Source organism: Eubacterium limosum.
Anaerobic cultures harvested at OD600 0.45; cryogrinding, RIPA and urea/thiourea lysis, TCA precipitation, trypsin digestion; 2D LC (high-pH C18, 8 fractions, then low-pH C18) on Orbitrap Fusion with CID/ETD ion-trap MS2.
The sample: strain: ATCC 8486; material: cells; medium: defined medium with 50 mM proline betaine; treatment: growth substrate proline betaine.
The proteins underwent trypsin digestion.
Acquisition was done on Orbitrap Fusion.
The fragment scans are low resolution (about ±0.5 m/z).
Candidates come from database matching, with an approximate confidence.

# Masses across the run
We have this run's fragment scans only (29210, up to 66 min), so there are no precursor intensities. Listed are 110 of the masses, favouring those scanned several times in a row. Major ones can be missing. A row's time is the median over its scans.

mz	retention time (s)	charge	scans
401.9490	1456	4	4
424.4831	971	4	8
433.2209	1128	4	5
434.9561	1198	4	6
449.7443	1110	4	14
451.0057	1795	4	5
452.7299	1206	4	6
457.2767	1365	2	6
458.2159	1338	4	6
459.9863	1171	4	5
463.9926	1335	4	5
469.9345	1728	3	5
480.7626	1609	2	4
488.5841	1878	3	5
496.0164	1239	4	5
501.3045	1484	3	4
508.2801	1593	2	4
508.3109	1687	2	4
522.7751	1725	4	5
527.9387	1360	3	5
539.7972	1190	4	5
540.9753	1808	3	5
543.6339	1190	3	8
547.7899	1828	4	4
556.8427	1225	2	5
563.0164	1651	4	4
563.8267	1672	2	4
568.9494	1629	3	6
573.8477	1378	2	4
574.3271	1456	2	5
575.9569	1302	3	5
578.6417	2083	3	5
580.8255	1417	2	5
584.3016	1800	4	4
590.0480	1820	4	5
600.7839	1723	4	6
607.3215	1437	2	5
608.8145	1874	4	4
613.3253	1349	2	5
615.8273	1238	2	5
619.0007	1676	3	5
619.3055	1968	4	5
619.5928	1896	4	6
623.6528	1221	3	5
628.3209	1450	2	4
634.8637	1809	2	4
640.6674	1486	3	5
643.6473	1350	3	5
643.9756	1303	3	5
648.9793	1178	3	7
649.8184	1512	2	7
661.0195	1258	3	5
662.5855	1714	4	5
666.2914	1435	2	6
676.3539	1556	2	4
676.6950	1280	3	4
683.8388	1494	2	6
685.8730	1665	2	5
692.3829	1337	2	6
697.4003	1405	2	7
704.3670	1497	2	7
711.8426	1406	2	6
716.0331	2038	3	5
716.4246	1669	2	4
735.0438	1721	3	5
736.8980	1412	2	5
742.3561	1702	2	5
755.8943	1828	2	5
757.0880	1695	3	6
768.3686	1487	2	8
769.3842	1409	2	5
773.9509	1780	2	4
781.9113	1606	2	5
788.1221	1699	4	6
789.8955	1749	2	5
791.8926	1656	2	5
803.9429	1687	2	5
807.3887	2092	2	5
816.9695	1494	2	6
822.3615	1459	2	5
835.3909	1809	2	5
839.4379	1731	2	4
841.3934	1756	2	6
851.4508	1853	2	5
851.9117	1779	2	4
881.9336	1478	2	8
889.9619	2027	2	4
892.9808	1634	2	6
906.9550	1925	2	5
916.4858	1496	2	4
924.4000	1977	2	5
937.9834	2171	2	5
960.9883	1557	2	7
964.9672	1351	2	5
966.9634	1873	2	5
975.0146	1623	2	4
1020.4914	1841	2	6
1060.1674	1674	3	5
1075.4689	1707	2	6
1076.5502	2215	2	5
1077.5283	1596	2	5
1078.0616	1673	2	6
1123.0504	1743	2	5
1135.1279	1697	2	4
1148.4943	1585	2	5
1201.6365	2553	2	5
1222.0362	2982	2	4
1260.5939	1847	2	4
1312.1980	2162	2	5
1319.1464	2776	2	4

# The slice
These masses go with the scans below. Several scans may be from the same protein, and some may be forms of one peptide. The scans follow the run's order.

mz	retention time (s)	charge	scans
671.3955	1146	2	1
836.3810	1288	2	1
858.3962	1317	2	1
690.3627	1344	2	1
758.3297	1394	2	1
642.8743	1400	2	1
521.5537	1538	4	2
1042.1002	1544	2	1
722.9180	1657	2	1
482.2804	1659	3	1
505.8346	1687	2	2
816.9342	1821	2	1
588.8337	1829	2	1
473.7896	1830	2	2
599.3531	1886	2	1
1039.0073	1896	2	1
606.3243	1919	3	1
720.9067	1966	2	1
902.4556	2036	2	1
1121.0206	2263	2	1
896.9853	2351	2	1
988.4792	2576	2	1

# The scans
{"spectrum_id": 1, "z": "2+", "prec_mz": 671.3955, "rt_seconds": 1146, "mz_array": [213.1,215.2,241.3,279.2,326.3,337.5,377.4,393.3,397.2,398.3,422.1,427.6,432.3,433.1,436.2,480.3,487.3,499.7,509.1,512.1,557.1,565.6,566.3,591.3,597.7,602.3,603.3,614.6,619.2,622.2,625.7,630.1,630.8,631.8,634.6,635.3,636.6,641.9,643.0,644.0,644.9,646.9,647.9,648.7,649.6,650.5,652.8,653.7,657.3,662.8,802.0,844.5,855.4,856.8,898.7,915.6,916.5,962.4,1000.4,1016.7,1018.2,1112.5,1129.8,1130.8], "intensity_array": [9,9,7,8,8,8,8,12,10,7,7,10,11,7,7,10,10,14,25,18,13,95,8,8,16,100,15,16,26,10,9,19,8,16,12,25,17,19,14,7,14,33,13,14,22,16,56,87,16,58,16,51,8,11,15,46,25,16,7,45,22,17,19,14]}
Peptide call: LVITANKPQTTR (firm)
Annotation: b2 (213.1), b3 (326.3), y3 (377.4), b4 (427.6), y9^2 (509.1), y10^2 (565.6), y5 (602.3), y5+i (603.3), precursor-H2O^2 (662.8), y7 (844.5), y8 (915.6), y8+i (916.5), y9 (1016.7), y10 (1129.8), y10+i (1130.8)

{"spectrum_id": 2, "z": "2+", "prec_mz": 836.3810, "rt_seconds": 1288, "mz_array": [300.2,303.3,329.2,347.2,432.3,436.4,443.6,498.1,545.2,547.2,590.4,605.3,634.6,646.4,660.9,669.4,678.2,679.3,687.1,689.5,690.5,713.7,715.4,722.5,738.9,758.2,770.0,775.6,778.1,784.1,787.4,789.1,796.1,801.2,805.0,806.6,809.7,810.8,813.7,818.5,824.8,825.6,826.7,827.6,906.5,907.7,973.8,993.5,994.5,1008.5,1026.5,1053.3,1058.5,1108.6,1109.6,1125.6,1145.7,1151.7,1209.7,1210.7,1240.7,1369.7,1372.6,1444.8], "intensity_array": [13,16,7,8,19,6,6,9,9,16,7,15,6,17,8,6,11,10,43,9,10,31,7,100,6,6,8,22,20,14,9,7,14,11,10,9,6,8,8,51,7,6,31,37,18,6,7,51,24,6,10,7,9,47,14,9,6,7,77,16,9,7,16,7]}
Peptide call: VEAYTDSMEVDEKR (firm)
Annotation: b3 (300.2), y2 (303.3), y3 (432.3), y4 (547.2), y10^2 (605.3), y5 (646.4), y11^2 (687.1), y12^2 (722.5), y6 (775.6), y13-H2O^2 (778.1), precursor-H2O^2 (827.6), y7 (906.5), y7+i (907.7), y8 (993.5), y8+i (994.5), b9-H2O (1008.5), b9 (1026.5), y9 (1108.6), y9+i (1109.6), b10 (1125.6), y10 (1209.7), y10+i (1210.7), b11 (1240.7), b12 (1369.7), y11 (1372.6)

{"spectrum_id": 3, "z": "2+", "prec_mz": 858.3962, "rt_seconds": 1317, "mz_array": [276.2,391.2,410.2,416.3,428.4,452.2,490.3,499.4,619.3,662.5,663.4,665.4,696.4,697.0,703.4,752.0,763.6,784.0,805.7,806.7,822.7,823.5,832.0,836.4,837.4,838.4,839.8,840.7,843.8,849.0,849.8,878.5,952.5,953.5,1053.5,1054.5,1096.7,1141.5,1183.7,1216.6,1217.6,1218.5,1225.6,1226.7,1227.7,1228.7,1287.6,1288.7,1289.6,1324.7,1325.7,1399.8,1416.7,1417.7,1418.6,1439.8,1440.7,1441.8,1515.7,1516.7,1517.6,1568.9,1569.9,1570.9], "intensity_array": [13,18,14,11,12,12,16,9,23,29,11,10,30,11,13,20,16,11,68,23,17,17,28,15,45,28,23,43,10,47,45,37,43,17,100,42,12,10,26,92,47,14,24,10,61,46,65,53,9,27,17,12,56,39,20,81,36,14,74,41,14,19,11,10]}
Peptide call: AKVEAYTDSMEVDEK picked at isotope +1 (firm)
Annotation: y2 (276.2), y3 (391.2), b4-H2O or y7-H2O^2 (410.2), b4 (428.4), y4 (490.3), b5 (499.4), y5 (619.3), b6 (662.5), b6+i (663.4), b7 (763.6), y14^2 (822.7), y7 (837.4), y7+i (838.4), precursor-H2O^2 (849.0), b8 (878.5), y8 (952.5), y8+i (953.5), y9 (1053.5), y9+i (1054.5), b10 (1096.7), y10 (1216.6), y10+i (1217.6), b11 (1225.6), b11+i (1226.7), y11 (1287.6), y11+i (1288.7), b12 (1324.7), b12+i (1325.7), y12 (1416.7), y12+i (1417.7), b13 (1439.8), b13+i (1440.7), y13 (1515.7), y13+i (1516.7), b14 (1568.9), b14+i (1569.9)

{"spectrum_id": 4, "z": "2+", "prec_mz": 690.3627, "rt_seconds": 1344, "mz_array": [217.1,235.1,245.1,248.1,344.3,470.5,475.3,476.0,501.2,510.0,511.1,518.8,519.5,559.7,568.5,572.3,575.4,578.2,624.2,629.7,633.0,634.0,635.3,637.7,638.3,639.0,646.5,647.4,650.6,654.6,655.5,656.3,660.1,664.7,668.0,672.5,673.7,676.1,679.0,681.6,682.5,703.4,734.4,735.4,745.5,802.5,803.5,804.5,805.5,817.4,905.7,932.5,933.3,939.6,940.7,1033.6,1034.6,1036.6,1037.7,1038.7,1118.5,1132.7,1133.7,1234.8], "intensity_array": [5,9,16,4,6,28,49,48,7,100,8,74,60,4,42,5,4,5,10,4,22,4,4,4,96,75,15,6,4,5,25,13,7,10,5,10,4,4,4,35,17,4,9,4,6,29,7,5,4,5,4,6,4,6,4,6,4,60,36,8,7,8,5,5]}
Peptide call: DEVPHGVAVEVTK (firm)
Annotation: a2 (217.1), b2 (245.1), y2 (248.1), b3 (344.3), y9^2 (470.5), y10^2 (518.8), y11^2 (568.5), y5 (575.4), b5 (578.2), y12^2 (633.0), b6 (635.3), y6 (646.5), y6+i (647.4), precursor-H2O^2 (681.6), b7 (734.4), b7+i (735.4), y7 (745.5), y8 (802.5), y8+i (803.5), y9 (939.6), y9+i (940.7), b10 (1033.6), b10+i (1034.6), y10 (1036.6), y10+i (1037.7), b11 (1132.7), b11+i (1133.7)

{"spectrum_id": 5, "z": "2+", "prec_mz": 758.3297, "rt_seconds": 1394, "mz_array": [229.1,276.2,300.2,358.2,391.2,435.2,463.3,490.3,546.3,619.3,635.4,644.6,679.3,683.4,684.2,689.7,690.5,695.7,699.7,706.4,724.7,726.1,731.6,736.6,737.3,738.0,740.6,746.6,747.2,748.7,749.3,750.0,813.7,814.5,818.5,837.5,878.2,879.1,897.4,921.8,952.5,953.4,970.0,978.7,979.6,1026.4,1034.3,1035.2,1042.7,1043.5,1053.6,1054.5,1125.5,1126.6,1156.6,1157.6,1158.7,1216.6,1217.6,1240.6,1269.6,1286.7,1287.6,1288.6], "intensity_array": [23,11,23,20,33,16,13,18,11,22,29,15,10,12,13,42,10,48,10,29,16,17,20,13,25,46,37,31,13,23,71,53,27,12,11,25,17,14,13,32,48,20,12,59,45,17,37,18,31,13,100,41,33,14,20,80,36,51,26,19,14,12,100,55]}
Compared with scan 2, this peptide measures about 156.10 Da lighter. Recurring here: scan 2's b3, b9, b10 and b11. Moved by the same mass: scan 2's y3 to 276.2 (y2 here), y4 to 391.2 (y3 here), y5 to 490.3 (y4 here), y6 to 619.3 (y5 here), y8 to 837.5 (y7 here).
Peptide call: VEAYTDSMEVDEK (firm)
Annotation: b2 (229.1), y2 (276.2), b3 (300.2), y3 (391.2), a4 (435.2), b4 (463.3), y4 (490.3), b5-H2O (546.3), y5 (619.3), y11^2 (644.6), b6 (679.3), precursor-H2O^2 (749.3), y7 (837.5), b8 (897.4), y8 (952.5), y8+i (953.4), b9 (1026.4), y9 (1053.6), y9+i (1054.5), b10 (1125.5), b10+i (1126.6), y10 (1216.6), y10+i (1217.6), b11 (1240.6), y11 (1287.6), y11+i (1288.6)

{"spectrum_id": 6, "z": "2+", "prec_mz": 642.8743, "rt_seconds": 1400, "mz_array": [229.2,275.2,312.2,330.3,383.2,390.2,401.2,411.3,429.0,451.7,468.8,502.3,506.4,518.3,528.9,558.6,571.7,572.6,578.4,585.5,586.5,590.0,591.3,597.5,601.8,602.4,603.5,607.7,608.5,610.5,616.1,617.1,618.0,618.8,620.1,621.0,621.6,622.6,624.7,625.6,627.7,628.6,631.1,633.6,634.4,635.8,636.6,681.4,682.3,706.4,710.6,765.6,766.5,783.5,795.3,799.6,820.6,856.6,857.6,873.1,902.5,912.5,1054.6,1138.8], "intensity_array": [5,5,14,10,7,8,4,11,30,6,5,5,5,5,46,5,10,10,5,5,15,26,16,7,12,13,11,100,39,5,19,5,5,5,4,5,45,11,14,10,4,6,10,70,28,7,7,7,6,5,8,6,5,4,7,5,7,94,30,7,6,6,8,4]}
Peptide call: IDTVPKEELLK (firm)
Annotation: b2 (229.2), b3-H2O (312.2), b3 (330.3), a4 (401.2), b4-H2O (411.3), b4 or y7^2 (429.0), y4 (502.3), y9^2 (528.9), y10^2 (586.5), y5 (631.1), precursor-H2O^2 (633.6), b7 (783.5), y7 (856.6), y7+i (857.6), b8 (912.5)

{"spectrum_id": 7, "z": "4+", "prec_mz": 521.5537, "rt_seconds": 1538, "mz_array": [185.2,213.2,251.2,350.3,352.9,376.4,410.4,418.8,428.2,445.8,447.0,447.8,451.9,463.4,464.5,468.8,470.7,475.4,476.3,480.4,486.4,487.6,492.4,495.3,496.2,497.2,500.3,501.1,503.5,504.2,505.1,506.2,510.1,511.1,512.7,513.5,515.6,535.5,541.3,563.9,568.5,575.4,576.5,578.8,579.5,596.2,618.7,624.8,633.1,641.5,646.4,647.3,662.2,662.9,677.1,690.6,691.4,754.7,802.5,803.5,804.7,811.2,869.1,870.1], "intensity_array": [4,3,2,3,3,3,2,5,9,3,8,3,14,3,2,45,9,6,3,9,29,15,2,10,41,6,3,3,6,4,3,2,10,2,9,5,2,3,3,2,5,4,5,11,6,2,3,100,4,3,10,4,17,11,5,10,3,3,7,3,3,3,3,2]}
Relative to scan 4, the neutral mass is about 703.47 Da heavier. Shared peaks include scan 4's y5, y6, y9^2 and y11^2.
Peptide call: VLHLLKDEVPHGVAVEVTK (firm)
Annotation: a2 (185.2), b2 (213.2), b3 (350.3), b11^3 (428.2), b4 (463.4), y9^2 (470.7), b13^3 (480.4), y10-H2O^2 (510.1), y11^2 (568.5), y5 (575.4), b5 (576.5), y16^3 (578.8), y17^3 (624.8), y6 (646.4), y6+i (647.3), y18^3 (662.2), y13^2 (690.6), y15^2 (811.2)

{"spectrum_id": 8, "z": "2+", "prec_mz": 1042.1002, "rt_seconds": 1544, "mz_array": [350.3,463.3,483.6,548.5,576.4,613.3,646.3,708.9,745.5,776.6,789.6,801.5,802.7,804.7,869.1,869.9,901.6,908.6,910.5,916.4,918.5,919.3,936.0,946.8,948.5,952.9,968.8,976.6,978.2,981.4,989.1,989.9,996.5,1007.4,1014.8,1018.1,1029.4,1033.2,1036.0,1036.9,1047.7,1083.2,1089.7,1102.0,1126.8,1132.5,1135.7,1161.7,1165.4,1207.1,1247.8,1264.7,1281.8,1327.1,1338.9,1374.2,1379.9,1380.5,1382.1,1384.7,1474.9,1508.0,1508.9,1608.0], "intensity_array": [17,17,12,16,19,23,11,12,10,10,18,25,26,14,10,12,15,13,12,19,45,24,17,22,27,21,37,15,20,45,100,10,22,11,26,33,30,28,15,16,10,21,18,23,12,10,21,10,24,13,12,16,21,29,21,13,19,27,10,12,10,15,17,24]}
The same neutral mass as scan 7, in a different charge state and at about the same time. Recurring here: that scan's b3, b4, b5 and y6.
Peptide call: VLHLLKDEVPHGVAVEVTK (firm)
Annotation: b3 (350.3), b4 (463.3), a5 (548.5), b5 (576.4), y6 (646.3), y7 (745.5), b7-H2O (801.5), y8 or b7-NH3 (802.7), b15^2 (804.7), b17^2 (918.5), b8 (948.5), precursor-H2O^2 (1033.2), y10 (1036.9), b9 (1047.7), b10-H2O (1126.8), y11 (1135.7), y12-NH3 (1247.8), y12 (1264.7), b11 (1281.8), b12 (1338.9), y13 (1379.9), y14 (1508.0), b14 (1508.9), b15 (1608.0)

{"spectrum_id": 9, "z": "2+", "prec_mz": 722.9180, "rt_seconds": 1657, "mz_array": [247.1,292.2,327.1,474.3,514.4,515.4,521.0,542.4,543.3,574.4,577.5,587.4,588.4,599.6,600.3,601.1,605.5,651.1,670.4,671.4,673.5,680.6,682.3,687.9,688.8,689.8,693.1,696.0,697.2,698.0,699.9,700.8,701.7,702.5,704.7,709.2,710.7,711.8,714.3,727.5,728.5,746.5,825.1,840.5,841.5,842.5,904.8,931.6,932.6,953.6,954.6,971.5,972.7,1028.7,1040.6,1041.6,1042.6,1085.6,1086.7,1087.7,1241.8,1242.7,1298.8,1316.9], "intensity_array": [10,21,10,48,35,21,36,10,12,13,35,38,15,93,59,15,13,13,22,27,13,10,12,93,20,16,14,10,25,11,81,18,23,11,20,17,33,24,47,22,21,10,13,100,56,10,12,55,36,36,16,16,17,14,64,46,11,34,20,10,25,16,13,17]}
Peptide call: SGFISIIGRPNVGK (firm)
Annotation: b3 (292.2), b5-H2O (474.3), y5 (514.4), y10^2 (521.0), y11^2 (577.5), b6-H2O (587.4), b6-H2O+i (588.4), b6 (605.5), y12^2 (651.1), y6 (670.4), precursor-H2O^2 (714.3), y7 (727.5), y8 (840.5), y8+i (841.5), b9 (931.6), b9+i (932.6), y9 (953.6), y9+i (954.6), b10 (1028.7), y10 (1040.6), y10+i (1041.6), b12 (1241.8), b12+i (1242.7), b13 (1298.8)

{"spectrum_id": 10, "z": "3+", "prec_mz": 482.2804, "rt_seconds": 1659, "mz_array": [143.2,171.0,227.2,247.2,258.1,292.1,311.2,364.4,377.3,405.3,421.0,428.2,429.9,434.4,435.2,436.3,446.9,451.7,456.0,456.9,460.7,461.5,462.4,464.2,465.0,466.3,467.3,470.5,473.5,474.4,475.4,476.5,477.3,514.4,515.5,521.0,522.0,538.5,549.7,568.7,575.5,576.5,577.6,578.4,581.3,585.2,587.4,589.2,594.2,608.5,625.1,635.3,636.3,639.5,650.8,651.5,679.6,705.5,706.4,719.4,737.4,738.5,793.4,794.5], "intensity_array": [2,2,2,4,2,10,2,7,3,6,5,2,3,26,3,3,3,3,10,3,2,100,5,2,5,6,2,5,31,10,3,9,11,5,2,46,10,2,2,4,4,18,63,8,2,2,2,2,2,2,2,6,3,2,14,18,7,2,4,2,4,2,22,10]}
The same neutral mass as scan 9, in a different charge state and at about the same time. Recurring here: scan 9's b3, y5, y10^2, y11^2 and y12^2.
Peptide call: SGFISIIGRPNVGK (firm)
Annotation: b3 (292.1), y7^2 (364.4), b4 (405.3), y8^2 (421.0), y12^3 (434.4), b9^2 (466.3), precursor-H2O^3 (476.5), y9^2 (477.3), y5 (514.4), y5+i (515.5), y10^2 (521.0), y11^2 (577.6), y12^2 (650.8), y13^2 (679.6)

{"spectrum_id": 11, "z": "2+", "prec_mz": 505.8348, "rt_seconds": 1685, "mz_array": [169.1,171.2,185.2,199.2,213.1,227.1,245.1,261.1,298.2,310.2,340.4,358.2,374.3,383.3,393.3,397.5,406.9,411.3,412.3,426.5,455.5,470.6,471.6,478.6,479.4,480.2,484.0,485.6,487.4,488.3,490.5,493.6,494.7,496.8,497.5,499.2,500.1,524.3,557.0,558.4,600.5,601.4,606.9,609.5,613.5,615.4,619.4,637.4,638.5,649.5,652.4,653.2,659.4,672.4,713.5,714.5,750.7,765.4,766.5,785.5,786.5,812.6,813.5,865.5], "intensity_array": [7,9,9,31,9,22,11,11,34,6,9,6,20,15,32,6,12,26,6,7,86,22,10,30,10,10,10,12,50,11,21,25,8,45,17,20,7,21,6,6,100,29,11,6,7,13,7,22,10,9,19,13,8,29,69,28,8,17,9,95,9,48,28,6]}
Peptide call: TPVILIINK (tentative); or TPVLLIINK (tentative)
Annotation, taking the likeliest candidate: a2 (171.2), b2 (199.2), y2 (261.1), b3 (298.2), y3 (374.3), a4 (383.3), b4-H2O (393.3), y7^2 (406.9), b4 (411.3), b4+i (412.3), y8^2 (455.5), y4 (487.4), y4+i (488.3), precursor-H2O^2 (496.8), b5 (524.3), y5 (600.5), y5+i (601.4), a6 (609.5), b6-H2O (619.4), b6 (637.4), b6+i (638.5), y6 (713.5), y6+i (714.5), b7 (750.7), y7 (812.6), y7+i (813.5)

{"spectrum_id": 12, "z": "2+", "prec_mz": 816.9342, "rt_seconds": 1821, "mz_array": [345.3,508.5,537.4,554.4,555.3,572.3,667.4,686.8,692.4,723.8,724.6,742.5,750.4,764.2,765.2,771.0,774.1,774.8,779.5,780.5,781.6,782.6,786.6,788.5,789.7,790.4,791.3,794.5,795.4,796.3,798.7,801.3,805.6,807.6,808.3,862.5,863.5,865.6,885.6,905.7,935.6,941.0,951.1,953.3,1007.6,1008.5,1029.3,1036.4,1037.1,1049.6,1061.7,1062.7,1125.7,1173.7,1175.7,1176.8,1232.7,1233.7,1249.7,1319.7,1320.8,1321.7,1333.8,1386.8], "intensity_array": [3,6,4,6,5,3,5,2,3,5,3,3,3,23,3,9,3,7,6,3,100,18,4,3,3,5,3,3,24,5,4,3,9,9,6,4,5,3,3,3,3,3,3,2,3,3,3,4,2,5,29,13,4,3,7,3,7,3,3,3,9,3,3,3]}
Peptide call: VSITGNPVDEIYVAR (firm)
Annotation: y3 (345.3), y4 (508.5), b6-H2O (554.4), b6 (572.3), y9 (1061.7), y9+i (1062.7), b11 (1125.7), y10 (1175.7), y10+i (1176.8), y11 (1232.7), y11+i (1233.7), y12 (1333.8)

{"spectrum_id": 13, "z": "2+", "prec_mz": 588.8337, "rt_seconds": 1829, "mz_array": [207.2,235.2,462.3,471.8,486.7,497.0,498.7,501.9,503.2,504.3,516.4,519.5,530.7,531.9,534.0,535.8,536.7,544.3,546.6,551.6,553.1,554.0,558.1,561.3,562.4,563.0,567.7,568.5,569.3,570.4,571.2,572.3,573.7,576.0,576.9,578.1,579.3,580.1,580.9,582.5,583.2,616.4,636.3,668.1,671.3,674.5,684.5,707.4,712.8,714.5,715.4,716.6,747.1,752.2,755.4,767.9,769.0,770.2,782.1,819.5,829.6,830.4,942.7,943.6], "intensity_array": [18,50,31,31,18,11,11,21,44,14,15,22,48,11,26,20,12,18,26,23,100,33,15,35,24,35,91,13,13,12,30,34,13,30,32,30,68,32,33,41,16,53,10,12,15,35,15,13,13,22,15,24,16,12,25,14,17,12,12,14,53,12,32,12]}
Peptide call: AYINVLNEIK (firm)
Annotation: a2 (207.2), b2 (235.2), b4 (462.3), y8^2 (471.8), y4 (503.2), y4+i (504.3), b5 (561.3), y5 (616.4), b6 (674.5), y7 (829.6), y7+i (830.4), y8 (942.7), y8+i (943.6)

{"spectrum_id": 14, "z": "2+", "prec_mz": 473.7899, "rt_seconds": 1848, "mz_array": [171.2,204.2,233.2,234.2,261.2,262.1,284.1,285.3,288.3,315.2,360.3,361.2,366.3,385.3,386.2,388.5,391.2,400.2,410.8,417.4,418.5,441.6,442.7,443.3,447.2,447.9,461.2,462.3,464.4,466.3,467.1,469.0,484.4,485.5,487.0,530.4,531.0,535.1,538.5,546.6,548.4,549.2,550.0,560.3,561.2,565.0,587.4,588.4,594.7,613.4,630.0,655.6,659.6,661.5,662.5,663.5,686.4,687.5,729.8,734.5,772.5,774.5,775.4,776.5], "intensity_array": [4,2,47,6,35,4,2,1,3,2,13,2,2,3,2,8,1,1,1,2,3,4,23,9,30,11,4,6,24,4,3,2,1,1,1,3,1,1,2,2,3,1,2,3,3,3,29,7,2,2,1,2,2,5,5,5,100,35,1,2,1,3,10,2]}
Peptide call: FIVGELIR (firm)
Annotation: a2 (233.2), b2 (261.2), y2 (288.3), b3 (360.3), b3+i (361.2), y4 (530.4), y5 (587.4), y5+i (588.4), y6 (686.4), y6+i (687.5)

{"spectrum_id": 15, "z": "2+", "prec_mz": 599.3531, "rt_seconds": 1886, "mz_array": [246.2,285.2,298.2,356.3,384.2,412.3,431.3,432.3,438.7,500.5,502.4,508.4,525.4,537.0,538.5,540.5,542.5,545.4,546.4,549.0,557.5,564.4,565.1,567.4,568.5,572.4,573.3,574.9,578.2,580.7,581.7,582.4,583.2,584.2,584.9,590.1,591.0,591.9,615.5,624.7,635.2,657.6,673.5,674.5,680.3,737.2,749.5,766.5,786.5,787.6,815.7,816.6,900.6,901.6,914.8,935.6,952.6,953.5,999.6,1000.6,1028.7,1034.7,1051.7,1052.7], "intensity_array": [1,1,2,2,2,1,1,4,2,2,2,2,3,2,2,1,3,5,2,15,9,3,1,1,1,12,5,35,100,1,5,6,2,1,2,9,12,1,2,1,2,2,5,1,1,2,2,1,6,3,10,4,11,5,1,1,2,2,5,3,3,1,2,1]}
Peptide call: TPVNLQLWVK (firm)
Annotation: b3 (298.2), y3 (432.3), y8^2 (500.5), b5 (525.4), y4 (545.4), y4+i (546.4), y9^2 (549.0), precursor-H2O^2 (590.1), y5 (673.5), y5+i (674.5), y6 (786.5), y6+i (787.6), y7 (900.6), y7+i (901.6), y8 (999.6), y8+i (1000.6)

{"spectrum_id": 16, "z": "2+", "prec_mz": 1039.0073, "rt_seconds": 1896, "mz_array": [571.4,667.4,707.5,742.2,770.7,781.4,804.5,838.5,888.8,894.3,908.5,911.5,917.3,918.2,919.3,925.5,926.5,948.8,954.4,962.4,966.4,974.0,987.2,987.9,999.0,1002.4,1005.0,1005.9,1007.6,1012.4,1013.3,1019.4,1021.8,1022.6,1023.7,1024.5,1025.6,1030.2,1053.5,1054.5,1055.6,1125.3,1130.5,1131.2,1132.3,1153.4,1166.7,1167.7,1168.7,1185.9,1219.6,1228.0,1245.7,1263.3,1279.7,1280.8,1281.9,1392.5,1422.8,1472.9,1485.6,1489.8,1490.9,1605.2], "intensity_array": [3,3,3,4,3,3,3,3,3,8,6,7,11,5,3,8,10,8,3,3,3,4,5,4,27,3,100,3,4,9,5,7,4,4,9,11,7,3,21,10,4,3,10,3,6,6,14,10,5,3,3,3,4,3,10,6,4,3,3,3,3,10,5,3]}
Peptide call: MIGGDNPILIQSMTNTDTR (firm)
Annotation: b6-NH3 (571.4), b7-H2O (667.4), y6 (707.5), b8-NH3 (781.4), y7 (838.5), b9 (911.5), y17^2 (917.3), y8 (925.5), b10-NH3 (1007.6), precursor-H2O^2 (1030.2), y9 (1053.5), y9+i (1054.5), y10 (1166.7), y10+i (1167.7), y11 (1279.7), y11+i (1280.8), y13-NH3 (1472.9), y13 (1489.8), y13+i (1490.9)

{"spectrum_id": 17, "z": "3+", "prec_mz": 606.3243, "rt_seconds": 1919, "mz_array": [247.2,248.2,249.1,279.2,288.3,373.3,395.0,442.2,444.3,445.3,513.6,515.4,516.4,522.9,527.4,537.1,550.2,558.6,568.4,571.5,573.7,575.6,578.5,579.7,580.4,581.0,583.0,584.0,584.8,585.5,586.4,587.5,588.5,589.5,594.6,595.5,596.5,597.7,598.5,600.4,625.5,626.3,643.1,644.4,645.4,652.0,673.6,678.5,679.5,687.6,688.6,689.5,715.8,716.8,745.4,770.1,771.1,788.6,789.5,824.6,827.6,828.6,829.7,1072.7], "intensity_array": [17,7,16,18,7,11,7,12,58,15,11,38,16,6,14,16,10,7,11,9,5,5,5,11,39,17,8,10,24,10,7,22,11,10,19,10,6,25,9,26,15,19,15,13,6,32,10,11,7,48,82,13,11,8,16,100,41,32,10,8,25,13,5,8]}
Peptide call: YDYPLHLGITEAGVLR (firm)
Annotation: b2 (279.2), y2 (288.3), y7^2 (373.3), b3 (442.2), y4 (444.3), y4+i (445.3), y5 (515.4), y5+i (516.4), b9^2 (537.1), b10-H2O^2 (578.5), b10^2 (587.5), precursor-H2O^3 (600.4), b11-H2O^2 (643.1), y6 (644.4), y6+i (645.4), b11^2 (652.0), b12-H2O^2 (678.5), b12^2 (687.6), y13^2 (688.6), b13^2 (715.8), y7 (745.4), y14^2 (770.1), y15^2 (827.6), b9 (1072.7)

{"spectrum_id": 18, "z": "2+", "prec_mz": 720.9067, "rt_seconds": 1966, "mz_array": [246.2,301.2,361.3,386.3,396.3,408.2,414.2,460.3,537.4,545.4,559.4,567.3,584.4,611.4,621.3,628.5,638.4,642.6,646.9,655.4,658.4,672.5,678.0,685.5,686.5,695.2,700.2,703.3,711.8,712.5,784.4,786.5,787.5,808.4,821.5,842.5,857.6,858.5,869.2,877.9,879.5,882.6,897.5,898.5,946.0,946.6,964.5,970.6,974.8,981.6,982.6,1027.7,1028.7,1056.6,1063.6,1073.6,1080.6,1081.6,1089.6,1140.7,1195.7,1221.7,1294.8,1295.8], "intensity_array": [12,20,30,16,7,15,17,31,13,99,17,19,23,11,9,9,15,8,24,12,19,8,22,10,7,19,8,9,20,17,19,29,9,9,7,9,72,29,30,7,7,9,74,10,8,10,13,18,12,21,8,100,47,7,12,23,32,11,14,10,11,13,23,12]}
Peptide call: ANDIGIANLVVDVK (firm)
Annotation: y2 (246.2), b3 (301.2), y3 (361.3), a4 (386.3), b4-H2O (396.3), b4 (414.2), y4 (460.3), y5 (559.4), b6-NH3 (567.3), b6 (584.4), y12^2 (628.5), b7-NH3 (638.4), b7 (655.4), y6 (672.5), y13^2 (685.5), y7 (786.5), y7+i (787.5), y8 (857.6), y8+i (858.5), b9 (882.6), b10-NH3 (964.5), y9 (970.6), b10 (981.6), b10+i (982.6), y10 (1027.7), y10+i (1028.7), b11-NH3 (1063.6), b11 (1080.6), b11+i (1081.6), y11 (1140.7), b12 (1195.7), b13 (1294.8), b13+i (1295.8)

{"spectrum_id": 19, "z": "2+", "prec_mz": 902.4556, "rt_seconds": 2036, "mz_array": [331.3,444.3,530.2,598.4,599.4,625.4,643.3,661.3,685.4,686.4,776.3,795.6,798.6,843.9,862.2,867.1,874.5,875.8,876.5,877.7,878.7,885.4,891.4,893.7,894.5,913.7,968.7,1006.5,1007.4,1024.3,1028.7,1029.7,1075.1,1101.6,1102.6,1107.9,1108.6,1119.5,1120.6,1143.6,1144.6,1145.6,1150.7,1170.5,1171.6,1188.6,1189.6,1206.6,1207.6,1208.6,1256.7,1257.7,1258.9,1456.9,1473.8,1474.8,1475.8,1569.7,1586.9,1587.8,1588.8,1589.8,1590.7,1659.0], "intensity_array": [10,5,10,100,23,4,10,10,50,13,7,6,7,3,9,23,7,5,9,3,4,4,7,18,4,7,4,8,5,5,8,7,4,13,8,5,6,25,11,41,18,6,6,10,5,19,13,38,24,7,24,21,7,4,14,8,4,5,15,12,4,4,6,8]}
Peptide call: TLDSMIDDDLSPGLIAK (firm)
Annotation: y3 (331.3), y4 (444.3), b5-H2O (530.2), y6 (598.4), y6+i (599.4), b6-H2O (643.3), b6 (661.3), y7 (685.4), y7+i (686.4), b7 (776.3), y15^2 (795.6), y8 (798.6), b8 (891.4), precursor-H2O^2 (893.7), y9 (913.7), b9 (1006.5), b9+i (1007.4), y10 (1028.7), b10-H2O (1101.6), b10-H2O+i (1102.6), b10 (1119.5), b10+i (1120.6), y11 (1143.6), y11+i (1144.6), b11-H2O (1188.6), b11-H2O+i (1189.6), b11 (1206.6), b11+i (1207.6), y12 (1256.7), y12+i (1257.7), y14-H2O (1456.9), b14 (1473.8), y14 (1474.8), y14+i (1475.8), b15 (1586.9), b15+i (1587.8)

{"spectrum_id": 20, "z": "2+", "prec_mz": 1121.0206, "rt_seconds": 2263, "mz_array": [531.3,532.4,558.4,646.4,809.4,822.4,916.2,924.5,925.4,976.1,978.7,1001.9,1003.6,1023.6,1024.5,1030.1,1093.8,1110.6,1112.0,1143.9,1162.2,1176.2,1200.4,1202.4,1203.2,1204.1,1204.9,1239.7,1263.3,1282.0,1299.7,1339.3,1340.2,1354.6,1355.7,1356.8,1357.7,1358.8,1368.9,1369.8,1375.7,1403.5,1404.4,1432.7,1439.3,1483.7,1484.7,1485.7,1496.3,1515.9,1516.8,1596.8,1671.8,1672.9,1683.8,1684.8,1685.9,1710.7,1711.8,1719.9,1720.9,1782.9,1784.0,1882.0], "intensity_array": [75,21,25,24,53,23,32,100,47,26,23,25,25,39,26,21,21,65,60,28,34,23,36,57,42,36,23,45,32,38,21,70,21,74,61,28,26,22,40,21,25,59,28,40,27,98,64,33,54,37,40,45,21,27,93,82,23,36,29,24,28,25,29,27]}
Peptide call: FPDVVSLEDESVDYDAVWR (firm)
Annotation: y4 (531.3), y4+i (532.4), b5 (558.4), y5 (646.4), y6 (809.4), y7 (924.5), y7+i (925.4), y8 (1023.6), y8+i (1024.5), y9 (1110.6), precursor-H2O^2 (1112.0), y10 (1239.7), b12-H2O (1299.7), y11 (1354.6), y11+i (1355.7), b13 (1432.7), y12 (1483.7), y12+i (1484.7), y13 (1596.8), y14 (1683.8), y14+i (1684.8), b15 (1710.7), b15+i (1711.8), y15 (1782.9), y15+i (1784.0), y16 (1882.0)

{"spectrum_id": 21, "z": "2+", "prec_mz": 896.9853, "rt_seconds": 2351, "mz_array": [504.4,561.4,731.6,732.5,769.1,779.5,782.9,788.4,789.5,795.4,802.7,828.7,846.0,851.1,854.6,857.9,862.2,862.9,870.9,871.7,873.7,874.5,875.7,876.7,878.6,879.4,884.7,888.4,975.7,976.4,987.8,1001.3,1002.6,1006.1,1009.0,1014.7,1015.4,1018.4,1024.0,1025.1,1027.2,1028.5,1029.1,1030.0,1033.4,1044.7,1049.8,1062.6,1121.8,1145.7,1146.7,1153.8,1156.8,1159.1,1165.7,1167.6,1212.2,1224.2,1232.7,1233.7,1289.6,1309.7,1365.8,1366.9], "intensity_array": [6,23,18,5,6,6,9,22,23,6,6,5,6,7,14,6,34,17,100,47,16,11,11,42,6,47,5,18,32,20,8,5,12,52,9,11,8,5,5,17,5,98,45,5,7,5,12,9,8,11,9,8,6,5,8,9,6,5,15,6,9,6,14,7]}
Peptide call: SGIGIGYMLLGGIGDTIR (good)
Annotation: y4 (504.4), y5 (561.4), y7 (731.6), y7+i (732.5), b8 (779.5), y8 (788.4), precursor-H2O^2 (888.4), y10 (1014.7), b11-H2O (1044.7), b11 (1062.6), y11 (1145.7), y11+i (1146.7), b13 (1232.7), b13+i (1233.7), y13 (1365.8), y13+i (1366.9)

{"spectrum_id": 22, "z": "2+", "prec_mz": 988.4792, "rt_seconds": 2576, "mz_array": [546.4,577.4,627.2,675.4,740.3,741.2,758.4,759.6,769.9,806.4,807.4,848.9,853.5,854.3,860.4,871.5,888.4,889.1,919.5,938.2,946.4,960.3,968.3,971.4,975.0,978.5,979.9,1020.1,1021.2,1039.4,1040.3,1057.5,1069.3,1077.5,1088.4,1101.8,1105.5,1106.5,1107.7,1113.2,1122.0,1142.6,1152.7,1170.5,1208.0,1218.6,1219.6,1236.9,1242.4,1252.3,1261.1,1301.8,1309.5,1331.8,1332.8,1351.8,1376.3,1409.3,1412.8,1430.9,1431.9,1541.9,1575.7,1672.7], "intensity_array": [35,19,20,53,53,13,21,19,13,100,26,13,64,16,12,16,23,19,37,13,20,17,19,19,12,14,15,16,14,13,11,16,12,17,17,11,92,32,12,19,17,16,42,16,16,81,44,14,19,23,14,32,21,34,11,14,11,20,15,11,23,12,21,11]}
Peptide call: TVAEDEIIDALMEEIER (firm)
Annotation: y4 (546.4), y5 (675.4), b7 (758.4), y6 (806.4), y6+i (807.4), b8 (871.5), y15^2 (888.4), y7 (919.5), y16^2 (938.2), b10 (1057.5), y9 (1105.5), y9+i (1106.5), a11 (1142.6), b11-H2O (1152.7), y10 (1218.6), y10+i (1219.6), b12 (1301.8), y11 (1331.8), y11+i (1332.8), b13-H2O (1412.8), b14-H2O (1541.9), y13 (1575.7)

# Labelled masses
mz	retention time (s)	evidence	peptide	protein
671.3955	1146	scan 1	LVITANKPQTTR	era
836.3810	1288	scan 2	VEAYTDSMEVDEKR	YicC family protein (A0AAC9QUG9)
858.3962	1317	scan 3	AKVEAYTDSMEVDEK picked at isotope +1	YicC family protein (A0AAC9QUG9)
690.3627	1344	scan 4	DEVPHGVAVEVTK	era
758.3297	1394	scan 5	VEAYTDSMEVDEK	YicC family protein (A0AAC9QUG9)
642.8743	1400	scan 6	IDTVPKEELLK	era
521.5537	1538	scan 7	VLHLLKDEVPHGVAVEVTK	era
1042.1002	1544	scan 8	VLHLLKDEVPHGVAVEVTK	era
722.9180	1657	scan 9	SGFISIIGRPNVGK	era
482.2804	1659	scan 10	SGFISIIGRPNVGK	era
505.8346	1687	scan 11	TPVILIINK (I or L uncertain)	era
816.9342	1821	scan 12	VSITGNPVDEIYVAR	ispG
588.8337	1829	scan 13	AYINVLNEIK	YicC family protein (A0AAC9QUG9)
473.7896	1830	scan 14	FIVGELIR	era
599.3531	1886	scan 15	TPVNLQLWVK	era
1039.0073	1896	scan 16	MIGGDNPILIQSMTNTDTR	ispG
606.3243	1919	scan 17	YDYPLHLGITEAGVLR	ispG
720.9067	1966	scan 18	ANDIGIANLVVDVK	YicC family protein (A0AAC9QUG9)
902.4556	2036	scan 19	TLDSMIDDDLSPGLIAK	YicC family protein (A0AAC9QUG9)
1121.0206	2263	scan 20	FPDVVSLEDESVDYDAVWR	YicC family protein (A0AAC9QUG9)
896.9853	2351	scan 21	SGIGIGYMLLGGIGDTIR	ispG
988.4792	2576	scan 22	TVAEDEIIDALMEEIER	ispG

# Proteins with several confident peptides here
- Scans 1, 4, 6, 7, 8, 9, 10, 11, 14 and 15: 8 peptides of GTPase Era (era, A0AAC9QXW8). These scans cover residues 13-26, 38-49, 122-141, 196-203, 206-224 and 276-285 of its 304 residues.
- Scans 2, 3, 5, 13, 18, 19 and 20: 7 peptides of YicC family protein (B2M23_10000, A0AAC9QUG9). These scans cover residues 86-131, 190-205 and 266-279 of its 293 residues.
- Scans 12, 16, 17, 21 and 22: 5 peptides of 4-hydroxy-3-methylbut-2-en-1-yl diphosphate synthase (flavodoxin) (ispG, A0AAC9QVH3). These scans cover residues 17-35, 195-210, 216-248 and 337-353 of its 354 residues.